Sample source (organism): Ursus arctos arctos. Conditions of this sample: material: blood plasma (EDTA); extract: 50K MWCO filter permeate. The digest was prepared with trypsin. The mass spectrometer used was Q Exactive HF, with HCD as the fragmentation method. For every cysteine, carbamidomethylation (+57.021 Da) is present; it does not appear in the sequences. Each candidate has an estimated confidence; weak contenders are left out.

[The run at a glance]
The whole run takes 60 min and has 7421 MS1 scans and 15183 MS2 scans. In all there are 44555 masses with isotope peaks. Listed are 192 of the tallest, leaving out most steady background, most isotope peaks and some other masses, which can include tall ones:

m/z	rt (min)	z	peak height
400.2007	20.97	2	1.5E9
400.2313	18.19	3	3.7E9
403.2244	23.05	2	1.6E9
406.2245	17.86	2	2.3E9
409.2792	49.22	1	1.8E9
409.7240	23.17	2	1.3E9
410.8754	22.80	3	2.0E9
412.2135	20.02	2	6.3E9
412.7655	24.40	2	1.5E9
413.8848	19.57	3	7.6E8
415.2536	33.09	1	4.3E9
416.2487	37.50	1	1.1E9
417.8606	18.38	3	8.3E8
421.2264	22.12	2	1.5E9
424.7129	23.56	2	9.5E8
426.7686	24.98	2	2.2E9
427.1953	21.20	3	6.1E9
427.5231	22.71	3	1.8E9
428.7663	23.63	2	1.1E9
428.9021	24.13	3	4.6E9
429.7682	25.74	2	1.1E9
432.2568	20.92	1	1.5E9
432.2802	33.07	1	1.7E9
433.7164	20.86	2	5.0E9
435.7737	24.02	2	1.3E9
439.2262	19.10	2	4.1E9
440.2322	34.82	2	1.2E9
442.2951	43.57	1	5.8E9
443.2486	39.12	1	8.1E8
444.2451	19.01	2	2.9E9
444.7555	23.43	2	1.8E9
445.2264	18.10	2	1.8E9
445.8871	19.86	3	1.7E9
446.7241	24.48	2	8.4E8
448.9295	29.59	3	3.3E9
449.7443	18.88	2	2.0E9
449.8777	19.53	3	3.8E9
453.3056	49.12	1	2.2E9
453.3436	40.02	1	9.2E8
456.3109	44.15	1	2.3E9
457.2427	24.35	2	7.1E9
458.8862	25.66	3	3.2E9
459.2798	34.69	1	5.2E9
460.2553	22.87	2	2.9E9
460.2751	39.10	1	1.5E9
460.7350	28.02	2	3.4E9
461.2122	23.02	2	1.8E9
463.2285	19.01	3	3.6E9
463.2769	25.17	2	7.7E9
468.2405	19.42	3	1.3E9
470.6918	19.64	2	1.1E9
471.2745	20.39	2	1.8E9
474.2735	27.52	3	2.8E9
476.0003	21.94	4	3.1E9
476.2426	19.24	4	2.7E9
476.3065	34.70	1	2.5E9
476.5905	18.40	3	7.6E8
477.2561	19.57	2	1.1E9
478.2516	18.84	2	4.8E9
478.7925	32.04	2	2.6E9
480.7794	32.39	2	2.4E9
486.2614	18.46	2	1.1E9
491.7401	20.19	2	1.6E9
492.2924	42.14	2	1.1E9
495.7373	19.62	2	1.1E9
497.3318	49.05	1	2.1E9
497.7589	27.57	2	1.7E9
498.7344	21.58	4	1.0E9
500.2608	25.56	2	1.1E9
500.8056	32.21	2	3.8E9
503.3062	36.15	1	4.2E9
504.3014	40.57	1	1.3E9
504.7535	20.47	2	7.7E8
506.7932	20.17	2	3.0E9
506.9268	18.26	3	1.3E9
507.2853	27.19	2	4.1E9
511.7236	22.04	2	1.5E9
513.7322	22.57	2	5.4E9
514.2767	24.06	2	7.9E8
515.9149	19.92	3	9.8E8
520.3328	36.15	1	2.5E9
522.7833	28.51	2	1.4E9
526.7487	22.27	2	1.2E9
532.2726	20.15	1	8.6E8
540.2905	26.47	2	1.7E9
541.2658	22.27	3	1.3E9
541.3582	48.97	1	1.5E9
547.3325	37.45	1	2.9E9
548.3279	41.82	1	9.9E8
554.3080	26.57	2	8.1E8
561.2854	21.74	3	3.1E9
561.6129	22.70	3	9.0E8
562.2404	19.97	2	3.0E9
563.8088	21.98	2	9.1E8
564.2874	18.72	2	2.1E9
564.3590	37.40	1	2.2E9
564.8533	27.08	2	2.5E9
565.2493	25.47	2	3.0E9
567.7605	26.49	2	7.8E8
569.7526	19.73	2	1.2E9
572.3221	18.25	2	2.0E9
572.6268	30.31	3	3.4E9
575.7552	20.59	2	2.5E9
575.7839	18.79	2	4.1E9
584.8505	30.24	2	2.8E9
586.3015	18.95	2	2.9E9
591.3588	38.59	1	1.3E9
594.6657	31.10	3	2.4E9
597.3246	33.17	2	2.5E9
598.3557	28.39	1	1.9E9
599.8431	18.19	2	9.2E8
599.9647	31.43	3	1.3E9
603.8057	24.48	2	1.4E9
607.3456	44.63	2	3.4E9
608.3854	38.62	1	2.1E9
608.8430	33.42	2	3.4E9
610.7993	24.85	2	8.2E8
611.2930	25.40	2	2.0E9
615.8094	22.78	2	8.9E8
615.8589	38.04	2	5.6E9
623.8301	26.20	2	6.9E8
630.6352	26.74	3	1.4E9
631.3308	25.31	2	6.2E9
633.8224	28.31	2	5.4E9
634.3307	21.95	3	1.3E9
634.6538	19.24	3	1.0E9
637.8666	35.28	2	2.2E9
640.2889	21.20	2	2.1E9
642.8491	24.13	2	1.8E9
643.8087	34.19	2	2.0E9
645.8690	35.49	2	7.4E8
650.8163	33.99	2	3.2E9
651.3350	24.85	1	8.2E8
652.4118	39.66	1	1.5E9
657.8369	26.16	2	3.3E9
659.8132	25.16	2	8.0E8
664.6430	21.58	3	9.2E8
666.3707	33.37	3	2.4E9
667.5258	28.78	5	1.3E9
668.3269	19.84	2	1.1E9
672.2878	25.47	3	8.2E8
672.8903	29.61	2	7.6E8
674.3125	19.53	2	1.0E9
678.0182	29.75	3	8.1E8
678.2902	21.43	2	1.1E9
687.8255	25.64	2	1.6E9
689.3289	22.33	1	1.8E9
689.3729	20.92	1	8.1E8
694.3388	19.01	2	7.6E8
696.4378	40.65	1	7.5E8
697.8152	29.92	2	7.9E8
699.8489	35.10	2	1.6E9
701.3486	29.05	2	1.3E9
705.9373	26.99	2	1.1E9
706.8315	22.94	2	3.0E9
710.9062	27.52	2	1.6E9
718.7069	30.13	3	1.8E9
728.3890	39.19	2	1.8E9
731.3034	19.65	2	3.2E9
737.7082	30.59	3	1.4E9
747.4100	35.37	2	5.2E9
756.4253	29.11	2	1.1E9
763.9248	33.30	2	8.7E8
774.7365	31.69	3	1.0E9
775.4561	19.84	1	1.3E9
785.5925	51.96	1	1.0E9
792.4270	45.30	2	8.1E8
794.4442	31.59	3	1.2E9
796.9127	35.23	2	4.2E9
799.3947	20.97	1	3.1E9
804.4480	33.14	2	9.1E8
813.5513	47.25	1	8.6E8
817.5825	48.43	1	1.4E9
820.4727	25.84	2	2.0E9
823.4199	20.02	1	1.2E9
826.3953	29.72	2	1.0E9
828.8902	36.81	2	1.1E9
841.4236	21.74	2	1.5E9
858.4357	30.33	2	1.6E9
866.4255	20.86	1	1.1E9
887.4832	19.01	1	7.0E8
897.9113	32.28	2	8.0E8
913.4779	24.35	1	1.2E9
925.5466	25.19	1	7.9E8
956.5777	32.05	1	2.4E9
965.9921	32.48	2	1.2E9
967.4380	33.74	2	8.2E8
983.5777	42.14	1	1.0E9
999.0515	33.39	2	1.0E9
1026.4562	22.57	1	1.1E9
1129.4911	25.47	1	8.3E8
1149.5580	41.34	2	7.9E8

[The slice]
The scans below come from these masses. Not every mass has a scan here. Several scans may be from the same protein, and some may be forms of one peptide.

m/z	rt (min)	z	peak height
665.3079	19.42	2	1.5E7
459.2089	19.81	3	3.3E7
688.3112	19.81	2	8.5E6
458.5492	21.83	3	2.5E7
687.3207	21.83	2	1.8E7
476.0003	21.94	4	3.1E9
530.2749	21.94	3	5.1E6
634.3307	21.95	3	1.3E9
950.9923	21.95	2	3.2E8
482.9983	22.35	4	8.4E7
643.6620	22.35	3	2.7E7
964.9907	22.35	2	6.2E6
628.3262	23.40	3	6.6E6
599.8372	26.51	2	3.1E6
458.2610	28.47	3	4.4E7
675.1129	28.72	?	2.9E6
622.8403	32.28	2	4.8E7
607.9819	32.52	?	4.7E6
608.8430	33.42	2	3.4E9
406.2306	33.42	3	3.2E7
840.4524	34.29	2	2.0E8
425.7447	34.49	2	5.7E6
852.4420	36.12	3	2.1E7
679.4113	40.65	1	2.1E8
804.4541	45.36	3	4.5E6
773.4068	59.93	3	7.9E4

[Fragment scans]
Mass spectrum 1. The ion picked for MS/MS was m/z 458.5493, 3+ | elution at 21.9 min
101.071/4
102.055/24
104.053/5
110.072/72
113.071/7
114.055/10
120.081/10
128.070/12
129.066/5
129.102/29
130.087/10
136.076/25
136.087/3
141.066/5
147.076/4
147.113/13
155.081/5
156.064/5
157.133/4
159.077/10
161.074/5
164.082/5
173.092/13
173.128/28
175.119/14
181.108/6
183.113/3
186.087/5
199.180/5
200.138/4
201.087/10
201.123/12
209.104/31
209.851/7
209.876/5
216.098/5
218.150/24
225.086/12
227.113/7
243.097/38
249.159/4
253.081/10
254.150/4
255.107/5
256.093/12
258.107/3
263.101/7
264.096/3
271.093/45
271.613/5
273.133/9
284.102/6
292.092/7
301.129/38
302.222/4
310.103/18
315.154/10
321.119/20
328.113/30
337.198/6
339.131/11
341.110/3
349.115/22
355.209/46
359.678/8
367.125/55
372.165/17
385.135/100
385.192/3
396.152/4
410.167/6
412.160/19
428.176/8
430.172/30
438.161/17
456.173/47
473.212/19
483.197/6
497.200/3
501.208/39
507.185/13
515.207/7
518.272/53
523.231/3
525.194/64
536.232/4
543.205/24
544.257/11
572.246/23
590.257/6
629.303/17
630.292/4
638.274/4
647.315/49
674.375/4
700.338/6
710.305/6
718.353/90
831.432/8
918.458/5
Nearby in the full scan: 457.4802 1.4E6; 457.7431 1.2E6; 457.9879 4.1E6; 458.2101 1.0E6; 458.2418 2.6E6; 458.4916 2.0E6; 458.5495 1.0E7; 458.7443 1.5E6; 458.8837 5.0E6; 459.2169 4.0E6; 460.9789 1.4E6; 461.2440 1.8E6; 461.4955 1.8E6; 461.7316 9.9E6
Leading candidate: [+26.0157]-EDGGASLAEYHAK (fairly high)
Protein: Apolipoprotein A-I (APOA1, A0A452S0P0, Ursus americanus)
Fragment assignments: 147.113 -> y1; 218.150 -> y2; 355.209 -> y3; 518.272 -> y4; 647.315 -> y5; 718.353 -> y6; 359.678 -> y6^2+; 831.432 -> y7; 156.064 -> b1; 271.093 -> b2; 328.113 -> b3; 385.135 -> b4; 456.173 -> b5; 543.205 -> b6; 129.102 -> y1-18; 130.087 -> y1-17; 200.138 -> y2-18; 201.123 -> y2-17; 337.198 -> y3-18; 629.303 -> y5-18; 630.292 -> y5-17; 315.154 -> y5-18^2+; 700.338 -> y6-18; 253.081 -> b2-18; 310.103 -> b3-18; 367.125 -> b4-18; 438.161 -> b5-18; 525.194 -> b6-18; 638.274 -> b7-18; 128.070 -> a1; 243.097 -> a2; 428.176 -> a5; 515.207 -> a6; 101.071 -> GA-28 internal; 129.066 -> GA internal; 141.066 -> AS-18 internal; 159.077 -> AS internal; 173.092 -> AE-28 internal; 181.108 -> HA-28 internal; 186.087 -> GGA internal; 201.087 -> AE internal; 209.104 -> HA internal; 216.098 -> GAS internal; 273.133 -> YH-28 internal; 301.129 -> YH internal; 372.165 -> YHA internal; 412.160 -> EYH-18 internal; 430.172 -> EYH internal; 501.208 -> AEYH internal; 102.055 -> imm E; 110.072 -> imm H; 136.076 -> imm Y

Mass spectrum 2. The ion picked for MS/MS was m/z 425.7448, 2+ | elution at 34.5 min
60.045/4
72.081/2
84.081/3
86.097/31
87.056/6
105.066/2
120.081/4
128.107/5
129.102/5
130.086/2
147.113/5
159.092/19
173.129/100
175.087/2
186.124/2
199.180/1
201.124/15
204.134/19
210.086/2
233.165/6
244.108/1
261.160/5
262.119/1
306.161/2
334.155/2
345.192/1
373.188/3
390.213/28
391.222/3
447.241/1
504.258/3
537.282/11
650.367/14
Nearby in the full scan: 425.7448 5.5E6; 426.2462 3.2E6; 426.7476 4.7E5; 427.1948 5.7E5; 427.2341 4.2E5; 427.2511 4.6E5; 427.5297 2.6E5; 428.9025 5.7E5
Leading candidate: SILFWGK (high)
Protein: Alpha-1-antichymotrypsin isoform X1 (SERPINA3, A0A384CNB1, Ursus maritimus)
Fragment assignments: 147.113 -> y1; 204.134 -> y2; 390.213 -> y3; 537.282 -> y4; 650.367 -> y5; 201.124 -> b2; 129.102 -> y1-18; 130.086 -> y1-17; 186.124 -> y2-18; 373.188 -> y3-17; 60.045 -> a1; 173.129 -> a2; 233.165 -> LF-28 internal; 244.108 -> WG internal; 261.160 -> LF internal; 306.161 -> FW-28 internal; 334.155 -> FW internal; 447.241 -> LFW internal; 504.258 -> LFWG internal; 84.081 -> imm K-17; 86.097 -> imm L/I; 120.081 -> imm F; 159.092 -> imm W

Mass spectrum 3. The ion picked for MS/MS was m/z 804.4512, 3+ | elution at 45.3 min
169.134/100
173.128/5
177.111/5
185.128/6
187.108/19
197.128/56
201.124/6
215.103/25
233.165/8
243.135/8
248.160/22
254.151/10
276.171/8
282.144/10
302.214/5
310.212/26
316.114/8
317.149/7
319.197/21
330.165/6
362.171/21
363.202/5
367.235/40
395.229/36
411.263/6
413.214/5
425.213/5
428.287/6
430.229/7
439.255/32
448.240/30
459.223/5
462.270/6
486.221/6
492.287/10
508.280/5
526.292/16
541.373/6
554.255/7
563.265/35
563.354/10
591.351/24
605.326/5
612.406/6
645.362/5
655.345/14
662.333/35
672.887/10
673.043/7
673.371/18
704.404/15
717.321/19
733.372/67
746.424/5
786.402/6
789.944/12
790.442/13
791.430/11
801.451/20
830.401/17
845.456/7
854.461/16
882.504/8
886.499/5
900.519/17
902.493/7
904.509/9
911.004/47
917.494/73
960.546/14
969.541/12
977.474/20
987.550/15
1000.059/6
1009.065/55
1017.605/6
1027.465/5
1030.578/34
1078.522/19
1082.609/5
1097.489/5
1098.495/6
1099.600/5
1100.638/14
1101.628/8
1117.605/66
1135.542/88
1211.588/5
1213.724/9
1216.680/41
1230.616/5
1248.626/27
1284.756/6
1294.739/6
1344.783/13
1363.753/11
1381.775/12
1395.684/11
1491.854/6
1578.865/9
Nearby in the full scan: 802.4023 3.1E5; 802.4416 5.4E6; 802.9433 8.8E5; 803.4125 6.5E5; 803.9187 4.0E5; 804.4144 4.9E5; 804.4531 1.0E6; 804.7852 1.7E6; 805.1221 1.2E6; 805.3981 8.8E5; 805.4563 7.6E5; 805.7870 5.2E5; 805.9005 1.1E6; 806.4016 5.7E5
Leading candidate: [-17.0265]-QGLLPVLESFKVSLLAAVDEATK (high)
Protein: Apolipoprotein A-I (APOA1, A0A452S0P0, Ursus americanus)
Fragment assignments: 248.160 -> y2; 319.197 -> y3; 448.240 -> y4; 563.265 -> y5; 662.333 -> y6; 733.372 -> y7; 917.494 -> y9; 1030.578 -> y10; 1117.605 -> y11; 1216.680 -> y12; 1344.783 -> y13; 672.887 -> y13^2+; 1491.854 -> y14; 746.424 -> y14^2+; 1578.865 -> y15; 789.944 -> y15^2+; 854.461 -> y16^2+; 911.004 -> y17^2+; 960.546 -> y18^2+; 1009.065 -> y19^2+; 282.144 -> b3; 395.229 -> b4; 492.287 -> b5; 591.351 -> b6; 1294.739 -> b12; 1381.775 -> b13; 1082.609 -> b21^2+; 430.229 -> y4-18; 786.402 -> y8-18; 1099.600 -> y11-18; 845.456 -> y16-18^2+; 1000.059 -> y19-18^2+; 902.493 -> b9-18; 1363.753 -> b13-18; 254.151 -> a3; 367.235 -> a4; 563.354 -> a6; 169.134 -> PV-28 internal; 173.128 -> SL-28 internal; 185.128 -> LA internal; 187.108 -> VS internal; 197.128 -> PV internal; 201.124 -> SL internal; 215.103 -> VD internal; 243.135 -> LE internal; 276.171 -> FK internal; 310.212 -> LPV internal; 316.114 -> DEA internal; 330.165 -> LES internal; 363.202 -> SFK internal; 428.287 -> KVSL internal; 439.255 -> PVLE internal; 462.270 -> SFKV internal; 790.442 -> y15^2+ isotope

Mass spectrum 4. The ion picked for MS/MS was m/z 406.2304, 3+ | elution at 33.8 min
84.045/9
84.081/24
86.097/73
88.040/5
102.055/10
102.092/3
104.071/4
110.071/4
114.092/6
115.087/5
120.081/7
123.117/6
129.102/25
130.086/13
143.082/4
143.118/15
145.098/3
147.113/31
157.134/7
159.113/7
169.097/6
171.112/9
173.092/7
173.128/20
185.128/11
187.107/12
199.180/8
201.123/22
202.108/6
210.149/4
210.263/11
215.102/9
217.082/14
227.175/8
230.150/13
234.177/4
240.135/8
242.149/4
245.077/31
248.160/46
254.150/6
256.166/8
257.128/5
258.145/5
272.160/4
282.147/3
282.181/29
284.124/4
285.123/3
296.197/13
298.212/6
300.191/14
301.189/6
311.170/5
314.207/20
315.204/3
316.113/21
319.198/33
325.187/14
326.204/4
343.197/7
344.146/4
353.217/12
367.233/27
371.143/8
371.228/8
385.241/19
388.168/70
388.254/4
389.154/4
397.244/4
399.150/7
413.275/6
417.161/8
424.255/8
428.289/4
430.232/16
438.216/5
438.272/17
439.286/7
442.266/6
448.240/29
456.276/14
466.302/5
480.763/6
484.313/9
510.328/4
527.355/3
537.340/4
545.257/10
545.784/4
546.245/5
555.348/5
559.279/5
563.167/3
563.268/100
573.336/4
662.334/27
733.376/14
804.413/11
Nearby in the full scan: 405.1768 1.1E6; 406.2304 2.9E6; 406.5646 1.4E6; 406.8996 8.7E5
Compared with scan 3, this peptide measures about 1194.66 Da lighter. Shared peaks include scan 3's y2, y3, y4, y5, y6 and y7. Shifted by that mass: scan 3's b13 to 187.107 (b2 here).
Leading candidate: VSLLAAVDEATK (high)
Protein: Apolipoprotein A-I (APOA1, A0A452S0P0, Ursus americanus)
Fragment assignments: 147.113 -> y1; 248.160 -> y2; 319.198 -> y3; 448.240 -> y4; 563.268 -> y5; 662.334 -> y6; 733.376 -> y7; 804.413 -> y8; 187.107 -> b2; 300.191 -> b3; 413.275 -> b4; 484.313 -> b5; 555.348 -> b6; 129.102 -> y1-18; 130.086 -> y1-17; 230.150 -> y2-18; 301.189 -> y3-18; 430.232 -> y4-18; 545.257 -> y5-18; 546.245 -> y5-17; 169.097 -> b2-18; 282.181 -> b3-18; 466.302 -> b5-18; 537.340 -> b6-18; 159.113 -> a2; 527.355 -> a6; 115.087 -> AA-28 internal; 143.082 -> AA internal; 143.118 -> AV-28 internal; 145.098 -> AT-28 internal; 157.134 -> LA-28 internal; 171.112 -> AV internal; 173.092 -> AT internal; 173.128 -> SL-28 internal; 185.128 -> LA internal; 199.180 -> LL-28 internal; 201.123 -> SL internal; 215.102 -> VD internal; 217.082 -> DE-28 internal; 227.175 -> LL internal; 242.149 -> AAV internal; 245.077 -> DE internal; 256.166 -> LAA internal; 296.197 -> SLL-18 internal; 298.212 -> LLA internal; 314.207 -> SLL internal; 316.113 -> DEA internal; 344.146 -> VDE internal; 417.161 -> DEAT internal; 84.045 -> imm E-18; 84.081 -> imm K-17; 86.097 -> imm L/I; 88.040 -> imm D; 102.055 -> imm E

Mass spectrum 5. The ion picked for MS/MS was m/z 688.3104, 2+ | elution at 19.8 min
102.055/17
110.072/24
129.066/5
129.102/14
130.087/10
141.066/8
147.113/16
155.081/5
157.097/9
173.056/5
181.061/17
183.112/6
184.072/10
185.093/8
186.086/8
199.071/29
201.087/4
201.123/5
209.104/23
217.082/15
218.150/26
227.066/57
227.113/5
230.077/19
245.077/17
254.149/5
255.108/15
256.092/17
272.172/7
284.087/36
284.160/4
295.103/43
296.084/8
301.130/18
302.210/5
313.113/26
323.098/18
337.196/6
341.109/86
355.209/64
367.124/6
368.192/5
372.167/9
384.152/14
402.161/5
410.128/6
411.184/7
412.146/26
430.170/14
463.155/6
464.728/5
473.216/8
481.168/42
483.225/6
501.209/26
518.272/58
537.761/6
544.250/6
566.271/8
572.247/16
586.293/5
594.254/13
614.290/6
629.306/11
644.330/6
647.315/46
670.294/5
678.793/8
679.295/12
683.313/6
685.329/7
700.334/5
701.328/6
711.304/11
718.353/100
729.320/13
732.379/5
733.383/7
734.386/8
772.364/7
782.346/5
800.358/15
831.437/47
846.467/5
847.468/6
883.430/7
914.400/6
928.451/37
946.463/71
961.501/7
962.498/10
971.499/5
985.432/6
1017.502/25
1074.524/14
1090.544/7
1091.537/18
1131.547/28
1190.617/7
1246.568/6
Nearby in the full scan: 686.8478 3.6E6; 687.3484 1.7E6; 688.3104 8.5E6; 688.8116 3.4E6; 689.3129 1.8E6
Against scan 1, this peptide measures about 1.98 Da heavier. The peaks in common include scan 1's y1, y2, y3, y4, y5, y6 and y7.
Leading candidate: EDGGAS[+27.9949]LAEYHAK (fairly high)
Protein: Apolipoprotein A-I (APOA1, A0A452S0P0, Ursus americanus)
Fragment assignments: 147.113 -> y1; 218.150 -> y2; 355.209 -> y3; 518.272 -> y4; 647.315 -> y5; 718.353 -> y6; 831.437 -> y7; 946.463 -> y8; 1017.502 -> y9; 1074.524 -> y10; 537.761 -> y10^2+; 1131.547 -> y11; 566.271 -> y11^2+; 1246.568 -> y12; 245.077 -> b2; 129.102 -> y1-18; 130.087 -> y1-17; 201.123 -> y2-17; 337.196 -> y3-18; 629.306 -> y5-18; 701.328 -> y6-17; 928.451 -> y8-18; 464.728 -> y8-18^2+; 227.066 -> b2-18; 284.087 -> b3-18; 341.109 -> b4-18; 412.146 -> b5-18; 102.055 -> a1; 217.082 -> a2; 129.066 -> GA internal; 173.056 -> DG internal; 186.086 -> GGA internal; 201.087 -> AE internal; 209.104 -> HA internal; 230.077 -> DGG internal; 301.130 -> YH internal; 372.167 -> YHA internal; 430.170 -> EYH internal; 501.209 -> AEYH internal; 110.072 -> imm H

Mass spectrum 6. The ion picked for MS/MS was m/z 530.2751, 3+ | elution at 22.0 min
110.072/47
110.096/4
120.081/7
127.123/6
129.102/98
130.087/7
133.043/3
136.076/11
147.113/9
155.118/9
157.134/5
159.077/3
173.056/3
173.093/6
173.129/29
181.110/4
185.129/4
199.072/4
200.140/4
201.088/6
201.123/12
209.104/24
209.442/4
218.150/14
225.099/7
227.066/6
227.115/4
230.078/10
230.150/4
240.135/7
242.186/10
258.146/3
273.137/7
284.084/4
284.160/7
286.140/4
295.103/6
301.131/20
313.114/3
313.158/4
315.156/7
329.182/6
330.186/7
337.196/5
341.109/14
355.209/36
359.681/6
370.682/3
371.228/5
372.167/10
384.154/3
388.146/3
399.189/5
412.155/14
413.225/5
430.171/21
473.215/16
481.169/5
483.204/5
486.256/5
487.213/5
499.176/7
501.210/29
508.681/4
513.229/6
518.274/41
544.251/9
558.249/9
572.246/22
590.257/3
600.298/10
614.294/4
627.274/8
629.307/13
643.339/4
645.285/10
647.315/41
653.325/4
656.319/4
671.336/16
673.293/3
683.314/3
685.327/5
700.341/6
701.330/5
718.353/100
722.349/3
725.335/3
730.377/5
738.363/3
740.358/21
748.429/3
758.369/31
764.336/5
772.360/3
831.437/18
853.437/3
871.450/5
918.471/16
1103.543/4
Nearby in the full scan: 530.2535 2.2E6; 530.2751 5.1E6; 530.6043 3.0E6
Against scan 5, this peptide measures about 213.20 Da heavier. The peaks in common include scan 5's y1, y2, y3, y4, y5, y6 and y7.
Leading candidate: LKEDGGASLAEYHAK (fairly high)
Protein: Apolipoprotein A-I (APOA1, A0A452S0P0, Ursus americanus)
Fragment assignments: 147.113 -> y1; 218.150 -> y2; 355.209 -> y3; 518.274 -> y4; 647.315 -> y5; 718.353 -> y6; 359.681 -> y6^2+; 831.437 -> y7; 918.471 -> y8; 1103.543 -> y11; 738.363 -> y14^2+; 242.186 -> b2; 371.228 -> b3; 486.256 -> b4; 600.298 -> b6; 671.336 -> b7; 758.369 -> b8; 871.450 -> b9; 129.102 -> y1-18; 130.087 -> y1-17; 200.140 -> y2-18; 201.123 -> y2-17; 337.196 -> y3-18; 629.307 -> y5-18; 315.156 -> y5-18^2+; 700.341 -> y6-18; 701.330 -> y6-17; 653.325 -> b7-18; 740.358 -> b8-18; 370.682 -> b8-18^2+; 853.437 -> b9-18; 643.339 -> a7; 730.377 -> a8; 157.134 -> LA-28 internal; 159.077 -> AS internal; 173.056 -> DG internal; 173.093 -> AE-28 internal; 181.110 -> HA-28 internal; 185.129 -> LA internal; 201.088 -> AE internal; 209.104 -> HA internal; 230.078 -> DGG internal; 230.150 -> KE-28 internal; 240.135 -> KE-18 internal; 258.146 -> KE internal; 273.137 -> YH-28 internal; 301.131 -> YH internal; 329.182 -> GASL internal; 372.167 -> YHA internal; 430.171 -> EYH internal; 501.210 -> AEYH internal; 110.072 -> imm H; 136.076 -> imm Y

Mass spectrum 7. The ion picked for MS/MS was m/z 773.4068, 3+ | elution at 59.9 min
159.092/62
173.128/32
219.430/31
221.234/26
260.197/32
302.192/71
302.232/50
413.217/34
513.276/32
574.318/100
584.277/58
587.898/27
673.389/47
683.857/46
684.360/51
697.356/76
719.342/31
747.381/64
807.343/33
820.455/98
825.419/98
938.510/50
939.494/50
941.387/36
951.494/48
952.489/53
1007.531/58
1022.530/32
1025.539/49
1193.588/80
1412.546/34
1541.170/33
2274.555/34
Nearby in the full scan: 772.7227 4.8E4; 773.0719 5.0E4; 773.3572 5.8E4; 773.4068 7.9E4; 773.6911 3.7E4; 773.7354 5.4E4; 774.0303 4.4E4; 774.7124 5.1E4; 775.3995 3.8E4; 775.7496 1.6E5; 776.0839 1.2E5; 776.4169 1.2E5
Leading candidate: RPSNELQLSVGNAMFVGEQLK isolated at M+1 (high)
Protein: Alpha-1-antichymotrypsin isoform X1 (SERPINA3, A0A384CNB1, Ursus maritimus)
Fragment assignments: 260.197 -> y2; 574.318 -> y5; 673.389 -> y6; 820.455 -> y7; 951.494 -> y8; 1022.530 -> y9; 1193.588 -> y11; 584.277 -> b5; 697.356 -> b6; 825.419 -> b7; 413.217 -> b7^2+; 938.510 -> b8; 1025.539 -> b9; 513.276 -> b9^2+; 683.857 -> b13^2+; 1007.531 -> b9-18; 684.360 -> b13^2+ isotope; 952.489 -> y8 isotope

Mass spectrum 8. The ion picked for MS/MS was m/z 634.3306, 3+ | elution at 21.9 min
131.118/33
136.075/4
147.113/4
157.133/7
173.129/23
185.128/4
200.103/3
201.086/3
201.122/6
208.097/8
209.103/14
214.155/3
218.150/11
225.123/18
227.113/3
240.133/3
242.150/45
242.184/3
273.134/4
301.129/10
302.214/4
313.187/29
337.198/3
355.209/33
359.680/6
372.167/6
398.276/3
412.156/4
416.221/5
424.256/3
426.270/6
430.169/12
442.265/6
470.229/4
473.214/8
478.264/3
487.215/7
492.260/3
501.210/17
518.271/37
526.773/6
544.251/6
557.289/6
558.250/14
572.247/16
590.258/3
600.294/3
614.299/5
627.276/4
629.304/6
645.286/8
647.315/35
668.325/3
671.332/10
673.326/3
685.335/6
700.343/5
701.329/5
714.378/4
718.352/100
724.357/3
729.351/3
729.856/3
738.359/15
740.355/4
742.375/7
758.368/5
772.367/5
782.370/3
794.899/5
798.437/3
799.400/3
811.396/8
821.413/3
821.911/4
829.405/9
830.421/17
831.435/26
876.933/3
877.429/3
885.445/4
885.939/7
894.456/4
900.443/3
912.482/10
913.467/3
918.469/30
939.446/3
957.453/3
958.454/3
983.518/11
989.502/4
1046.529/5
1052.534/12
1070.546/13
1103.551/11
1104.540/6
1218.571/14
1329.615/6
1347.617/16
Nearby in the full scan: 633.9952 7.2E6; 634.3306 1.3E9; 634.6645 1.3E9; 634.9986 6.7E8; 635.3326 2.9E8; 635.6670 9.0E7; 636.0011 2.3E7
Compared with scan 6, this peptide measures about 312.17 Da heavier. The two peak together, so the shorter may have broken off the longer in the ion source. Recurring here: scan 6's y4, y5, y6, y6^2+, y7, y8, y11 and y14^2+. Shifted by that mass: scan 6's b4 to 798.437 (b7 here), b6 to 912.482 (b9 here), b7 to 983.518 (b10 here), b8 to 1070.546 (b11 here).
Leading candidate: LQALKEDGGASLAEYHAK (high)
Protein: Apolipoprotein A-I (APOA1, A0A452S0P0, Ursus americanus)
Fragment assignments: 147.113 -> y1; 218.150 -> y2; 355.209 -> y3; 518.271 -> y4; 647.315 -> y5; 718.352 -> y6; 359.680 -> y6^2+; 831.435 -> y7; 416.221 -> y7^2+; 918.469 -> y8; 989.502 -> y9; 1046.529 -> y10; 1103.551 -> y11; 1218.571 -> y12; 1347.617 -> y13; 738.359 -> y14^2+; 794.899 -> y15^2+; 830.421 -> y16^2+; 894.456 -> y17^2+; 242.150 -> b2; 313.187 -> b3; 426.270 -> b4; 798.437 -> b7; 912.482 -> b9; 983.518 -> b10; 492.260 -> b10^2+; 1070.546 -> b11; 201.122 -> y2-17; 337.198 -> y3-18; 629.304 -> y5-18; 700.343 -> y6-18; 701.329 -> y6-17; 1329.615 -> y13-18; 729.351 -> y14-18^2+; 821.413 -> y16-18^2+; 821.911 -> y16-17^2+; 885.445 -> y17-18^2+; 885.939 -> y17-17^2+; 225.123 -> b2-17; 1052.534 -> b11-18; 526.773 -> b11-18^2+; 214.155 -> a2; 398.276 -> a4; 157.133 -> AL-28 internal; 185.128 -> AL internal; 200.103 -> QA internal; 201.086 -> AE internal; 209.103 -> HA internal; 242.184 -> LK internal; 273.134 -> YH-28 internal; 301.129 -> YH internal; 372.167 -> YHA internal; 430.169 -> EYH internal; 442.265 -> ALKE internal; 501.210 -> AEYH internal; 136.075 -> imm Y; 729.856 -> y14-18^2+ isotope

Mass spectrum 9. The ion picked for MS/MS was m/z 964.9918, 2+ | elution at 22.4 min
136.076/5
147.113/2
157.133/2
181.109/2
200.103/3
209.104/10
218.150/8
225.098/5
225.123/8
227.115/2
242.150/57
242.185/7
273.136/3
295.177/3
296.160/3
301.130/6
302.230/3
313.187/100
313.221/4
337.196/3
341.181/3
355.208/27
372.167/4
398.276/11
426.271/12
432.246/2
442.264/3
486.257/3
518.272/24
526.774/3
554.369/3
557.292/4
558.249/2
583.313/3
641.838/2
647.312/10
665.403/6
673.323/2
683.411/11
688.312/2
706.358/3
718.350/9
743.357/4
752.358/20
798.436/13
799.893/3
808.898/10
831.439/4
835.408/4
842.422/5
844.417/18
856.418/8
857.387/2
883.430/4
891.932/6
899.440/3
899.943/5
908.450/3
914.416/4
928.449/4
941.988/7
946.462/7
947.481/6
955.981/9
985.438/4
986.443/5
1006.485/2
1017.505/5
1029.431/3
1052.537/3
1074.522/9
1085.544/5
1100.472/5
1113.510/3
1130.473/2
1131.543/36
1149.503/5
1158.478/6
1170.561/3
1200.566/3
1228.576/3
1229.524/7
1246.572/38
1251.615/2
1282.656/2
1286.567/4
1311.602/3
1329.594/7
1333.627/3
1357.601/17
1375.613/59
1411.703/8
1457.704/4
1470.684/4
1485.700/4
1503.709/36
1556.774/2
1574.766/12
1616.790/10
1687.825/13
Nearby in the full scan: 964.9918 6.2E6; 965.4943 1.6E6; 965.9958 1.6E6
Against scan 8, the neutral mass is about 28.00 Da heavier. Recurring here: that scan's b7, y1, y2, y3, y4, y5, y6 and y7. Shifted by that mass: scan 8's y8 to 946.462, y9 to 1017.505, y10 to 1074.522, y11 to 1131.543, y12 to 1246.572.
Leading candidate: LQALKEDGGAS[+27.9949]LAEYHAK (fairly high)
Protein: Apolipoprotein A-I (APOA1, A0A452S0P0, Ursus americanus)
Fragment assignments: 147.113 -> y1; 218.150 -> y2; 355.208 -> y3; 518.272 -> y4; 647.312 -> y5; 718.350 -> y6; 831.439 -> y7; 946.462 -> y8; 1017.505 -> y9; 1074.522 -> y10; 1131.543 -> y11; 1246.572 -> y12; 1375.613 -> y13; 688.312 -> y13^2+; 1503.709 -> y14; 752.358 -> y14^2+; 1616.790 -> y15; 808.898 -> y15^2+; 1687.825 -> y16; 844.417 -> y16^2+; 908.450 -> y17^2+; 242.150 -> b2; 313.187 -> b3; 426.271 -> b4; 554.369 -> b5; 683.411 -> b6; 798.436 -> b7; 1282.656 -> b13; 641.838 -> b13^2+; 1411.703 -> b14; 706.358 -> b14^2+; 1574.766 -> b15; 856.418 -> b16^2+; 891.932 -> b17^2+; 337.196 -> y3-18; 928.449 -> y8-18; 1357.601 -> y13-18; 1485.700 -> y14-18; 743.357 -> y14-18^2+; 799.893 -> y15-18^2+; 835.408 -> y16-18^2+; 899.440 -> y17-18^2+; 899.943 -> y17-17^2+; 225.123 -> b2-17; 295.177 -> b3-18; 296.160 -> b3-17; 665.403 -> b6-18; 1556.774 -> b15-18; 883.430 -> b17-17^2+; 398.276 -> a4; 955.981 -> parent-18^2+; 181.109 -> HA-28 internal; 200.103 -> QA internal; 209.104 -> HA internal; 242.185 -> LK internal; 273.136 -> YH-28 internal; 301.130 -> YH internal; 313.221 -> ALK internal; 372.167 -> YHA internal; 442.264 -> ALKE internal; 486.257 -> LKED internal; 136.076 -> imm Y

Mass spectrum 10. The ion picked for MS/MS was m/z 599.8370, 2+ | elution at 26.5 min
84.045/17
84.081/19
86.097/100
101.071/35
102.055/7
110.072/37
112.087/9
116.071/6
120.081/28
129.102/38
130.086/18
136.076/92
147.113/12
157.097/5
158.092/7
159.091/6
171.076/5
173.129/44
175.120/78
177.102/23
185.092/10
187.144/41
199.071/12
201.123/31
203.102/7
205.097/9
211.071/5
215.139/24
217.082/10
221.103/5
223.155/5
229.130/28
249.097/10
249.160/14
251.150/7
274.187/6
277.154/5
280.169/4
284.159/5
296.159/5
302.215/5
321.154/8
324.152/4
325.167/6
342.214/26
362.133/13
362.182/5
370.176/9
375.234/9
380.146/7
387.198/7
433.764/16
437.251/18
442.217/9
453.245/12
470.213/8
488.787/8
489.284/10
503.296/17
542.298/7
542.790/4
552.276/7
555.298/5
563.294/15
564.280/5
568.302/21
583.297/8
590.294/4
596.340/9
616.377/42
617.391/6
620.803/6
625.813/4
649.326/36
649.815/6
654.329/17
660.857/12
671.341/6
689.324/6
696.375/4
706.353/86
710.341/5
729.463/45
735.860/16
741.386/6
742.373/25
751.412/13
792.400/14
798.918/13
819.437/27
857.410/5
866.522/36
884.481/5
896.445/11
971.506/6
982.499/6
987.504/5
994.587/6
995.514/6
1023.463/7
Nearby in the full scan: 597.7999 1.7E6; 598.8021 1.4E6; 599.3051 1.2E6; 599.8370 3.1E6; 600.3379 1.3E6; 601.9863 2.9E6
Leading candidate: GFQHLLQTVR (high)
Protein: Alpha-1-antichymotrypsin isoform X1 (SERPINA3, A0A384CNB1, Ursus maritimus)
Fragment assignments: 175.120 -> y1; 274.187 -> y2; 375.234 -> y3; 503.296 -> y4; 616.377 -> y5; 729.463 -> y6; 866.522 -> y7; 433.764 -> y7^2+; 994.587 -> y8; 205.097 -> b2; 470.213 -> b4; 583.297 -> b5; 696.375 -> b6; 158.092 -> y1-17; 488.787 -> y8-18^2+; 489.284 -> y8-17^2+; 177.102 -> a2; 442.217 -> a4; 84.045 -> imm Q-17; 86.097 -> imm L/I; 101.071 -> imm Q; 110.072 -> imm H; 112.087 -> imm R-17; 120.081 -> imm F

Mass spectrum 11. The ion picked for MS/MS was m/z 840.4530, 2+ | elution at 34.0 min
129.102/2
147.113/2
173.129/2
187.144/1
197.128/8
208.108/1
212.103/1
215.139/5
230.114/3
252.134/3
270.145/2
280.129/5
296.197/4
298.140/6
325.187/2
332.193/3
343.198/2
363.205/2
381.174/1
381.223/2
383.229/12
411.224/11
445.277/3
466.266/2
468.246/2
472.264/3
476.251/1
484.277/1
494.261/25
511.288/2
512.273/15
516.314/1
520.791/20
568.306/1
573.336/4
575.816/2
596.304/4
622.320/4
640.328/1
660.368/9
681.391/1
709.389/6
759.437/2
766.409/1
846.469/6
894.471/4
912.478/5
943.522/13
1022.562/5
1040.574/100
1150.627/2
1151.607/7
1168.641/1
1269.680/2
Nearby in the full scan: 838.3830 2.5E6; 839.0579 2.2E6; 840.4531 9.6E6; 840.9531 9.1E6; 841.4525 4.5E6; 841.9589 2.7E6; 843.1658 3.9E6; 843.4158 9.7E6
Leading candidate: unknown

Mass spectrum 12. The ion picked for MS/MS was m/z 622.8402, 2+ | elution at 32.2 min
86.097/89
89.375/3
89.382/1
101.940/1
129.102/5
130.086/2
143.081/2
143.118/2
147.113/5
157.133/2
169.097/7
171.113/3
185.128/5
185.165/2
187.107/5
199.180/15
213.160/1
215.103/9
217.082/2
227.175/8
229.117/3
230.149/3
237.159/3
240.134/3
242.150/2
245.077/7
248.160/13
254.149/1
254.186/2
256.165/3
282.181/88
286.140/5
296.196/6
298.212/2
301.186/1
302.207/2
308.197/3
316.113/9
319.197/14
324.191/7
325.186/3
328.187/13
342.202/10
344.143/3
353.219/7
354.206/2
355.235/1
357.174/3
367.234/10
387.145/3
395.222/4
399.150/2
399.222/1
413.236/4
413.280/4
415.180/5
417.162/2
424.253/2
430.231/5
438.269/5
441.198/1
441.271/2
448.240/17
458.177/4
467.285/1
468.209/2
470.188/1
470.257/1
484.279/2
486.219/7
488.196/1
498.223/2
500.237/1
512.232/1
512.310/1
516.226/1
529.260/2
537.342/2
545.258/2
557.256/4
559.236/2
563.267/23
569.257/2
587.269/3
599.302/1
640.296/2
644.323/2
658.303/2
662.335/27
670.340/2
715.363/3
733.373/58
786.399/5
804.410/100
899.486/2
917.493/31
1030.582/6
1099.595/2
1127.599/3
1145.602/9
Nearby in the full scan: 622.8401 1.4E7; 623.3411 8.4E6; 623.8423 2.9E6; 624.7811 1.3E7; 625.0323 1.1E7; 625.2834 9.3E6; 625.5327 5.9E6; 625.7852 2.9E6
Relative to scan 4, the neutral mass is about 28.00 Da heavier. The peaks in common include scan 4's y1, y2, y3, y4, y5, y6, y7 and y8. Shifted by that mass: that scan's b2 to 215.103, b3 to 328.187, b4 to 441.271, b5 to 512.310.
Leading candidate: VS[+27.9949]LLAAVDEATK (medium); else [+27.9949]-VSLLAAVDEATK (very low)
Protein: Apolipoprotein A-I (APOA1, A0A452S0P0, Ursus americanus)
Fragment assignments for the first candidate: 147.113 -> y1; 248.160 -> y2; 319.197 -> y3; 448.240 -> y4; 563.267 -> y5; 662.335 -> y6; 733.373 -> y7; 804.410 -> y8; 917.493 -> y9; 1030.582 -> y10; 1145.602 -> y11; 215.103 -> b2; 328.187 -> b3; 441.271 -> b4; 512.310 -> b5; 129.102 -> y1-18; 130.086 -> y1-17; 230.149 -> y2-18; 301.186 -> y3-18; 430.231 -> y4-18; 545.258 -> y5-18; 644.323 -> y6-18; 715.363 -> y7-18; 786.399 -> y8-18; 899.486 -> y9-18; 1127.599 -> y11-18; 187.107 -> a2; 143.081 -> AA internal; 143.118 -> AV-28 internal; 157.133 -> LA-28 internal; 171.113 -> AV internal; 185.128 -> LA internal; 199.180 -> LL-28 internal; 217.082 -> DE-28 internal; 227.175 -> LL internal; 229.117 -> S[+27.9949]L internal; 242.150 -> AAV internal; 245.077 -> DE internal; 256.165 -> LAA internal; 286.140 -> AVD internal; 298.212 -> LLA internal; 316.113 -> DEA internal; 324.191 -> S[+27.9949]LL-18 internal; 342.202 -> S[+27.9949]LL internal; 344.143 -> VDE internal; 355.235 -> LAAV internal; 357.174 -> AAVD internal; 413.236 -> S[+27.9949]LLA internal; 415.180 -> AVDE internal; 417.162 -> DEAT internal; 86.097 -> imm L/I

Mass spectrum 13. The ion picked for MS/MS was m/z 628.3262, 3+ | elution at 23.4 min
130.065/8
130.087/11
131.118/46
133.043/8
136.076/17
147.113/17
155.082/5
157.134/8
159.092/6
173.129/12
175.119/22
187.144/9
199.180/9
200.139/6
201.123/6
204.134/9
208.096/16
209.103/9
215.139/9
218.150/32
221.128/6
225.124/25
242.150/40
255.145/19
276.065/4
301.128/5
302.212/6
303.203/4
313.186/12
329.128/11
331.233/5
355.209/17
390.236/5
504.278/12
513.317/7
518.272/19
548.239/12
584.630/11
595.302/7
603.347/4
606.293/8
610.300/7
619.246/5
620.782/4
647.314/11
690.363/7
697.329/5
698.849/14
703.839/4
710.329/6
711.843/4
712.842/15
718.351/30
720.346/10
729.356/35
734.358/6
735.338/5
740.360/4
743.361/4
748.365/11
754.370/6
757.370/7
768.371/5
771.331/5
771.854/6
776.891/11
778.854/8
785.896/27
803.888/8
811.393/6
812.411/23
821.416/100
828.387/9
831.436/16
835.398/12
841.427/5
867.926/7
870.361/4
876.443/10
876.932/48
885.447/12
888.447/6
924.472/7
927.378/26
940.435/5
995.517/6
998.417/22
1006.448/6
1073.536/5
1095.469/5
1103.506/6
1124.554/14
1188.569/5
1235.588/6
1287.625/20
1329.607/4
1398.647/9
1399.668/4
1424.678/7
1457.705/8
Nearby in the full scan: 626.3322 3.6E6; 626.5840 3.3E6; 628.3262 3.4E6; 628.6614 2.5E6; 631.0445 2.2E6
Against scan 8, this peptide measures about 18.01 Da lighter. Shared peaks include scan 8's b3, y1, y2, y3, y4, y5, y6 and y7. Moved by the same mass, divided by the ion's charge: scan 8's y13 to 1329.607, y14^2+ to 729.356, y15^2+ to 785.896, y16^2+ to 821.416, y17^2+ to 885.447.
Leading candidate: LQALKED[-18.0106]GGASLAEYHAK (low); else LQALKEDGGAS[-18.0106]LAEYHAK (very low); else LQALKE[-18.0106]DGGASLAEYHAK (very low)
Protein: Apolipoprotein A-I (APOA1, A0A452S0P0, Ursus americanus)
Fragment assignments for the first candidate: 147.113 -> y1; 218.150 -> y2; 355.209 -> y3; 518.272 -> y4; 647.314 -> y5; 718.351 -> y6; 831.436 -> y7; 1329.607 -> y13; 1457.705 -> y14; 729.356 -> y14^2+; 785.896 -> y15^2+; 821.416 -> y16^2+; 885.447 -> y17^2+; 242.150 -> b2; 313.186 -> b3; 130.087 -> y1-17; 200.139 -> y2-18; 201.123 -> y2-17; 720.346 -> y14-18^2+; 776.891 -> y15-18^2+; 812.411 -> y16-18^2+; 876.932 -> y17-17^2+; 225.124 -> b2-17; 209.103 -> HA internal; 301.128 -> YH internal; 136.076 -> imm Y

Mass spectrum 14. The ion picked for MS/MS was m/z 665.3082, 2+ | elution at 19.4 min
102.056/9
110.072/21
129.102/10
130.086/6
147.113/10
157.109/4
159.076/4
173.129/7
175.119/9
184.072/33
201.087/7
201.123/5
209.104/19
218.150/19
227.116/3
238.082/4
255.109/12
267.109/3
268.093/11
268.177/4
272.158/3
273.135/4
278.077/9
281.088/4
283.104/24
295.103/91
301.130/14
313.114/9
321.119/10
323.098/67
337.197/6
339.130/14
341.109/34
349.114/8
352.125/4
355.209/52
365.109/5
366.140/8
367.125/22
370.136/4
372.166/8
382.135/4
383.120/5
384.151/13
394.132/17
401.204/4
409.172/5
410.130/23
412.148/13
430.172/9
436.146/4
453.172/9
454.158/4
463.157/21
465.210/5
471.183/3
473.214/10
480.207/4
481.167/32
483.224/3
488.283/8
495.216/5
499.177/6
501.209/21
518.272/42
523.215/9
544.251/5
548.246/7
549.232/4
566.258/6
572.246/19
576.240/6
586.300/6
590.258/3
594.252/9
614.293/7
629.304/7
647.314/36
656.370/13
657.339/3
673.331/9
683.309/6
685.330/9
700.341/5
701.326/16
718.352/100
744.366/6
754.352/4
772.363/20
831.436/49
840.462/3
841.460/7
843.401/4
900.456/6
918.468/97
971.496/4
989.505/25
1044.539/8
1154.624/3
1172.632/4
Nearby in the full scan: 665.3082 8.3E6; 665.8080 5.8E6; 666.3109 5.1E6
Against scan 1, this peptide measures about 44.02 Da lighter. Recurring here: that scan's y1, y2, y3, y4, y5, y6 and y7. Moved by the same mass: that scan's b4 to 341.109, b5 to 412.148, b6 to 499.177.
Leading candidate: ED[-18.0106]GGASLAEYHAK (medium); else E[-18.0106]DGGASLAEYHAK (very low)
Protein: Apolipoprotein A-I (APOA1, A0A452S0P0, Ursus americanus)
Fragment assignments for the first candidate: 147.113 -> y1; 218.150 -> y2; 355.209 -> y3; 518.272 -> y4; 647.314 -> y5; 718.352 -> y6; 831.436 -> y7; 918.468 -> y8; 989.505 -> y9; 341.109 -> b4; 412.148 -> b5; 499.177 -> b6; 129.102 -> y1-18; 130.086 -> y1-17; 201.123 -> y2-17; 337.197 -> y3-18; 629.304 -> y5-18; 700.341 -> y6-18; 701.326 -> y6-17; 900.456 -> y8-18; 971.496 -> y9-18; 323.098 -> b4-18; 394.132 -> b5-18; 481.167 -> b6-18; 594.252 -> b7-18; 102.056 -> a1; 313.114 -> a4; 384.151 -> a5; 471.183 -> a6; 159.076 -> AS internal; 201.087 -> AE internal; 209.104 -> HA internal; 272.158 -> ASL internal; 273.135 -> YH-28 internal; 283.104 -> D[-18.0106]GGA internal; 301.130 -> YH internal; 372.166 -> YHA internal; 401.204 -> SLAE internal; 430.172 -> EYH internal; 501.209 -> AEYH internal; 110.072 -> imm H

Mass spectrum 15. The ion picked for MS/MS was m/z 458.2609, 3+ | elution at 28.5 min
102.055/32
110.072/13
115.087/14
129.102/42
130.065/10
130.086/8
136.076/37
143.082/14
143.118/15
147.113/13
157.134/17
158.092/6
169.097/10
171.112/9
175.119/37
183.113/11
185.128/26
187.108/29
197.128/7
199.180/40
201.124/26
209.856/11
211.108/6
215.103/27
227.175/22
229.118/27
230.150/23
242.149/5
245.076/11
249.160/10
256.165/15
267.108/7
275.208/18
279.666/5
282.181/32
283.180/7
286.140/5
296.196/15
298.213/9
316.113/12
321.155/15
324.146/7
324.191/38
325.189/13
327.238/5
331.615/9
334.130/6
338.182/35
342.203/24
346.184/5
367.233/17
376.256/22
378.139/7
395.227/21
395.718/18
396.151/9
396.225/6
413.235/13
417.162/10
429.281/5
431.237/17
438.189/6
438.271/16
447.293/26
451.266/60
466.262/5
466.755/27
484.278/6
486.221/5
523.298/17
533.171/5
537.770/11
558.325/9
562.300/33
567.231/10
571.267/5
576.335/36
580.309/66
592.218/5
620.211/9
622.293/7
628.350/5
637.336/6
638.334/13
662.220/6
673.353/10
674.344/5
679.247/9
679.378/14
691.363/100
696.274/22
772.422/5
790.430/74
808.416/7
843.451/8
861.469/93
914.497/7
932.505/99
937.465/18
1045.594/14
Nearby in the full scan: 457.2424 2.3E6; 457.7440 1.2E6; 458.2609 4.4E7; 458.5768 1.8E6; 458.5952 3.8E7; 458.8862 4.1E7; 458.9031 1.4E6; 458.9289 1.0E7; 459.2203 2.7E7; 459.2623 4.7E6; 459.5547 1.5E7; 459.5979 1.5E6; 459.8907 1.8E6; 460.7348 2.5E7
Leading candidate: [+27.9949]-VSLLAAVDEATKK (low); else VS[+27.9949]LLAAVDEATKK (low)
Protein: Apolipoprotein A-I (APOA1, A0A452S0P0, Ursus americanus), if the peptide is right
Fragment assignments for the first candidate: 147.113 -> y1; 275.208 -> y2; 376.256 -> y3; 447.293 -> y4; 576.335 -> y5; 691.363 -> y6; 346.184 -> y6^2+; 790.430 -> y7; 395.718 -> y7^2+; 861.469 -> y8; 431.237 -> y8^2+; 932.505 -> y9; 466.755 -> y9^2+; 1045.594 -> y10; 523.298 -> y10^2+; 215.103 -> b2; 129.102 -> y1-18; 130.086 -> y1-17; 429.281 -> y4-18; 558.325 -> y5-18; 279.666 -> y5-18^2+; 673.353 -> y6-18; 772.422 -> y7-18; 843.451 -> y8-18; 914.497 -> y9-18; 187.108 -> a2; 242.149 -> AAV internal; 256.165 -> LAA internal; 286.140 -> AVD internal; 298.213 -> LLA internal; 316.113 -> DEA internal; 417.162 -> DEAT internal; 102.055 -> imm E

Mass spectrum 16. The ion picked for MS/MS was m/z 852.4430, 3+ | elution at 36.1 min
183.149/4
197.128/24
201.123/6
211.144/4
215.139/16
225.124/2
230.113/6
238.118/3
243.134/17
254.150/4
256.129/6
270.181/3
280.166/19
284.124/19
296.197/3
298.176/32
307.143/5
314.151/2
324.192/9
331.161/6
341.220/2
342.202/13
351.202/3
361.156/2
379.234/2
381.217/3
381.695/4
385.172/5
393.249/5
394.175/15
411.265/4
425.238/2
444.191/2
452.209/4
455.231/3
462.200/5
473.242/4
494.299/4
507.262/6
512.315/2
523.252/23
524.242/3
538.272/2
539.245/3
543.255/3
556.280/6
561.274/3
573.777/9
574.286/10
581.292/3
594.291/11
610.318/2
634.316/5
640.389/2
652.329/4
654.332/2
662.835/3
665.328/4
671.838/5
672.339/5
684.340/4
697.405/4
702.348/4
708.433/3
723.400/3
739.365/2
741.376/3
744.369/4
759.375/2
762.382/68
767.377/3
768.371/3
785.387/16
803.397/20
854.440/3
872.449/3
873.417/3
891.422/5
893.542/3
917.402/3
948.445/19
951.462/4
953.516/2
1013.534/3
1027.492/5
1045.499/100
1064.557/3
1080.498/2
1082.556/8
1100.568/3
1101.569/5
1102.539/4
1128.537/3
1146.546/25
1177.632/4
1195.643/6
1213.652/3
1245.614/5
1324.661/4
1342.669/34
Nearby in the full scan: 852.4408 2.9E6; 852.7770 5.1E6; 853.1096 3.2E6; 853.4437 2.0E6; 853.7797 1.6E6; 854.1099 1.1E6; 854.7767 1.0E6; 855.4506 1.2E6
Leading candidate: no peptide assigned

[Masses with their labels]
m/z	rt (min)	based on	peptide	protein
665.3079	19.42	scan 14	ED[-18.0106]GGASLAEYHAK (site uncertain)	APOA1
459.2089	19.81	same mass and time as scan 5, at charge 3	EDGGAS[+27.9949]LAEYHAK	APOA1
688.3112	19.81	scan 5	EDGGAS[+27.9949]LAEYHAK	APOA1
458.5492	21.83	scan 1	[+26.0157]-EDGGASLAEYHAK	APOA1
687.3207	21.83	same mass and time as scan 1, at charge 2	[+26.0157]-EDGGASLAEYHAK	APOA1
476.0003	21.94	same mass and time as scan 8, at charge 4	LQALKEDGGASLAEYHAK	APOA1
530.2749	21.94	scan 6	LKEDGGASLAEYHAK	APOA1
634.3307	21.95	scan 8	LQALKEDGGASLAEYHAK	APOA1
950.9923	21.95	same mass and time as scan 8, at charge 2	LQALKEDGGASLAEYHAK	APOA1
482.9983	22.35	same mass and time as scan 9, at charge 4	LQALKEDGGAS[+27.9949]LAEYHAK	APOA1
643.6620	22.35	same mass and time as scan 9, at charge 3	LQALKEDGGAS[+27.9949]LAEYHAK	APOA1
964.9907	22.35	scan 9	LQALKEDGGAS[+27.9949]LAEYHAK	APOA1
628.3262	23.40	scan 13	LQALKED[-18.0106]GGASLAEYHAK (site uncertain)	APOA1
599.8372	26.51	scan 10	GFQHLLQTVR	SERPINA3
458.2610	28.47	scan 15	[+27.9949]-VSLLAAVDEATKK (only a guess)	APOA1, if the peptide is right
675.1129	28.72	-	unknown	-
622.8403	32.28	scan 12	VS[+27.9949]LLAAVDEATK (site uncertain)	APOA1
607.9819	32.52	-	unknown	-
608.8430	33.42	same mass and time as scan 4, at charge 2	VSLLAAVDEATK	APOA1
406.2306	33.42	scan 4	VSLLAAVDEATK	APOA1
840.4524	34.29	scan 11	unknown	-
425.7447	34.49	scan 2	SILFWGK	SERPINA3
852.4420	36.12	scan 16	unknown	-
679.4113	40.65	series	likely an ethoxylated polymer, in a series with steps of C2H4O	-
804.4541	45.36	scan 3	[-17.0265]-QGLLPVLESFKVSLLAAVDEATK	APOA1
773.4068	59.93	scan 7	RPSNELQLSVGNAMFVGEQLK isolated at M+1	SERPINA3

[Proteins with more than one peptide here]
- Scans 1, 3, 4, 5, 6, 8, 9, 12, 13 and 14: 5 peptides of Apolipoprotein A-I (APOA1, A0A452S0P0, Ursus americanus). These scans cover residues 201-218 and 239-261 of its 266 residues. Scan 15 may belong here too.
- Scans 2, 7 and 10: 3 peptides of Alpha-1-antichymotrypsin isoform X1 (SERPINA3, A0A384CNB1, Ursus maritimus). These scans cover residues 187-217 and 479-485 of its 492 residues.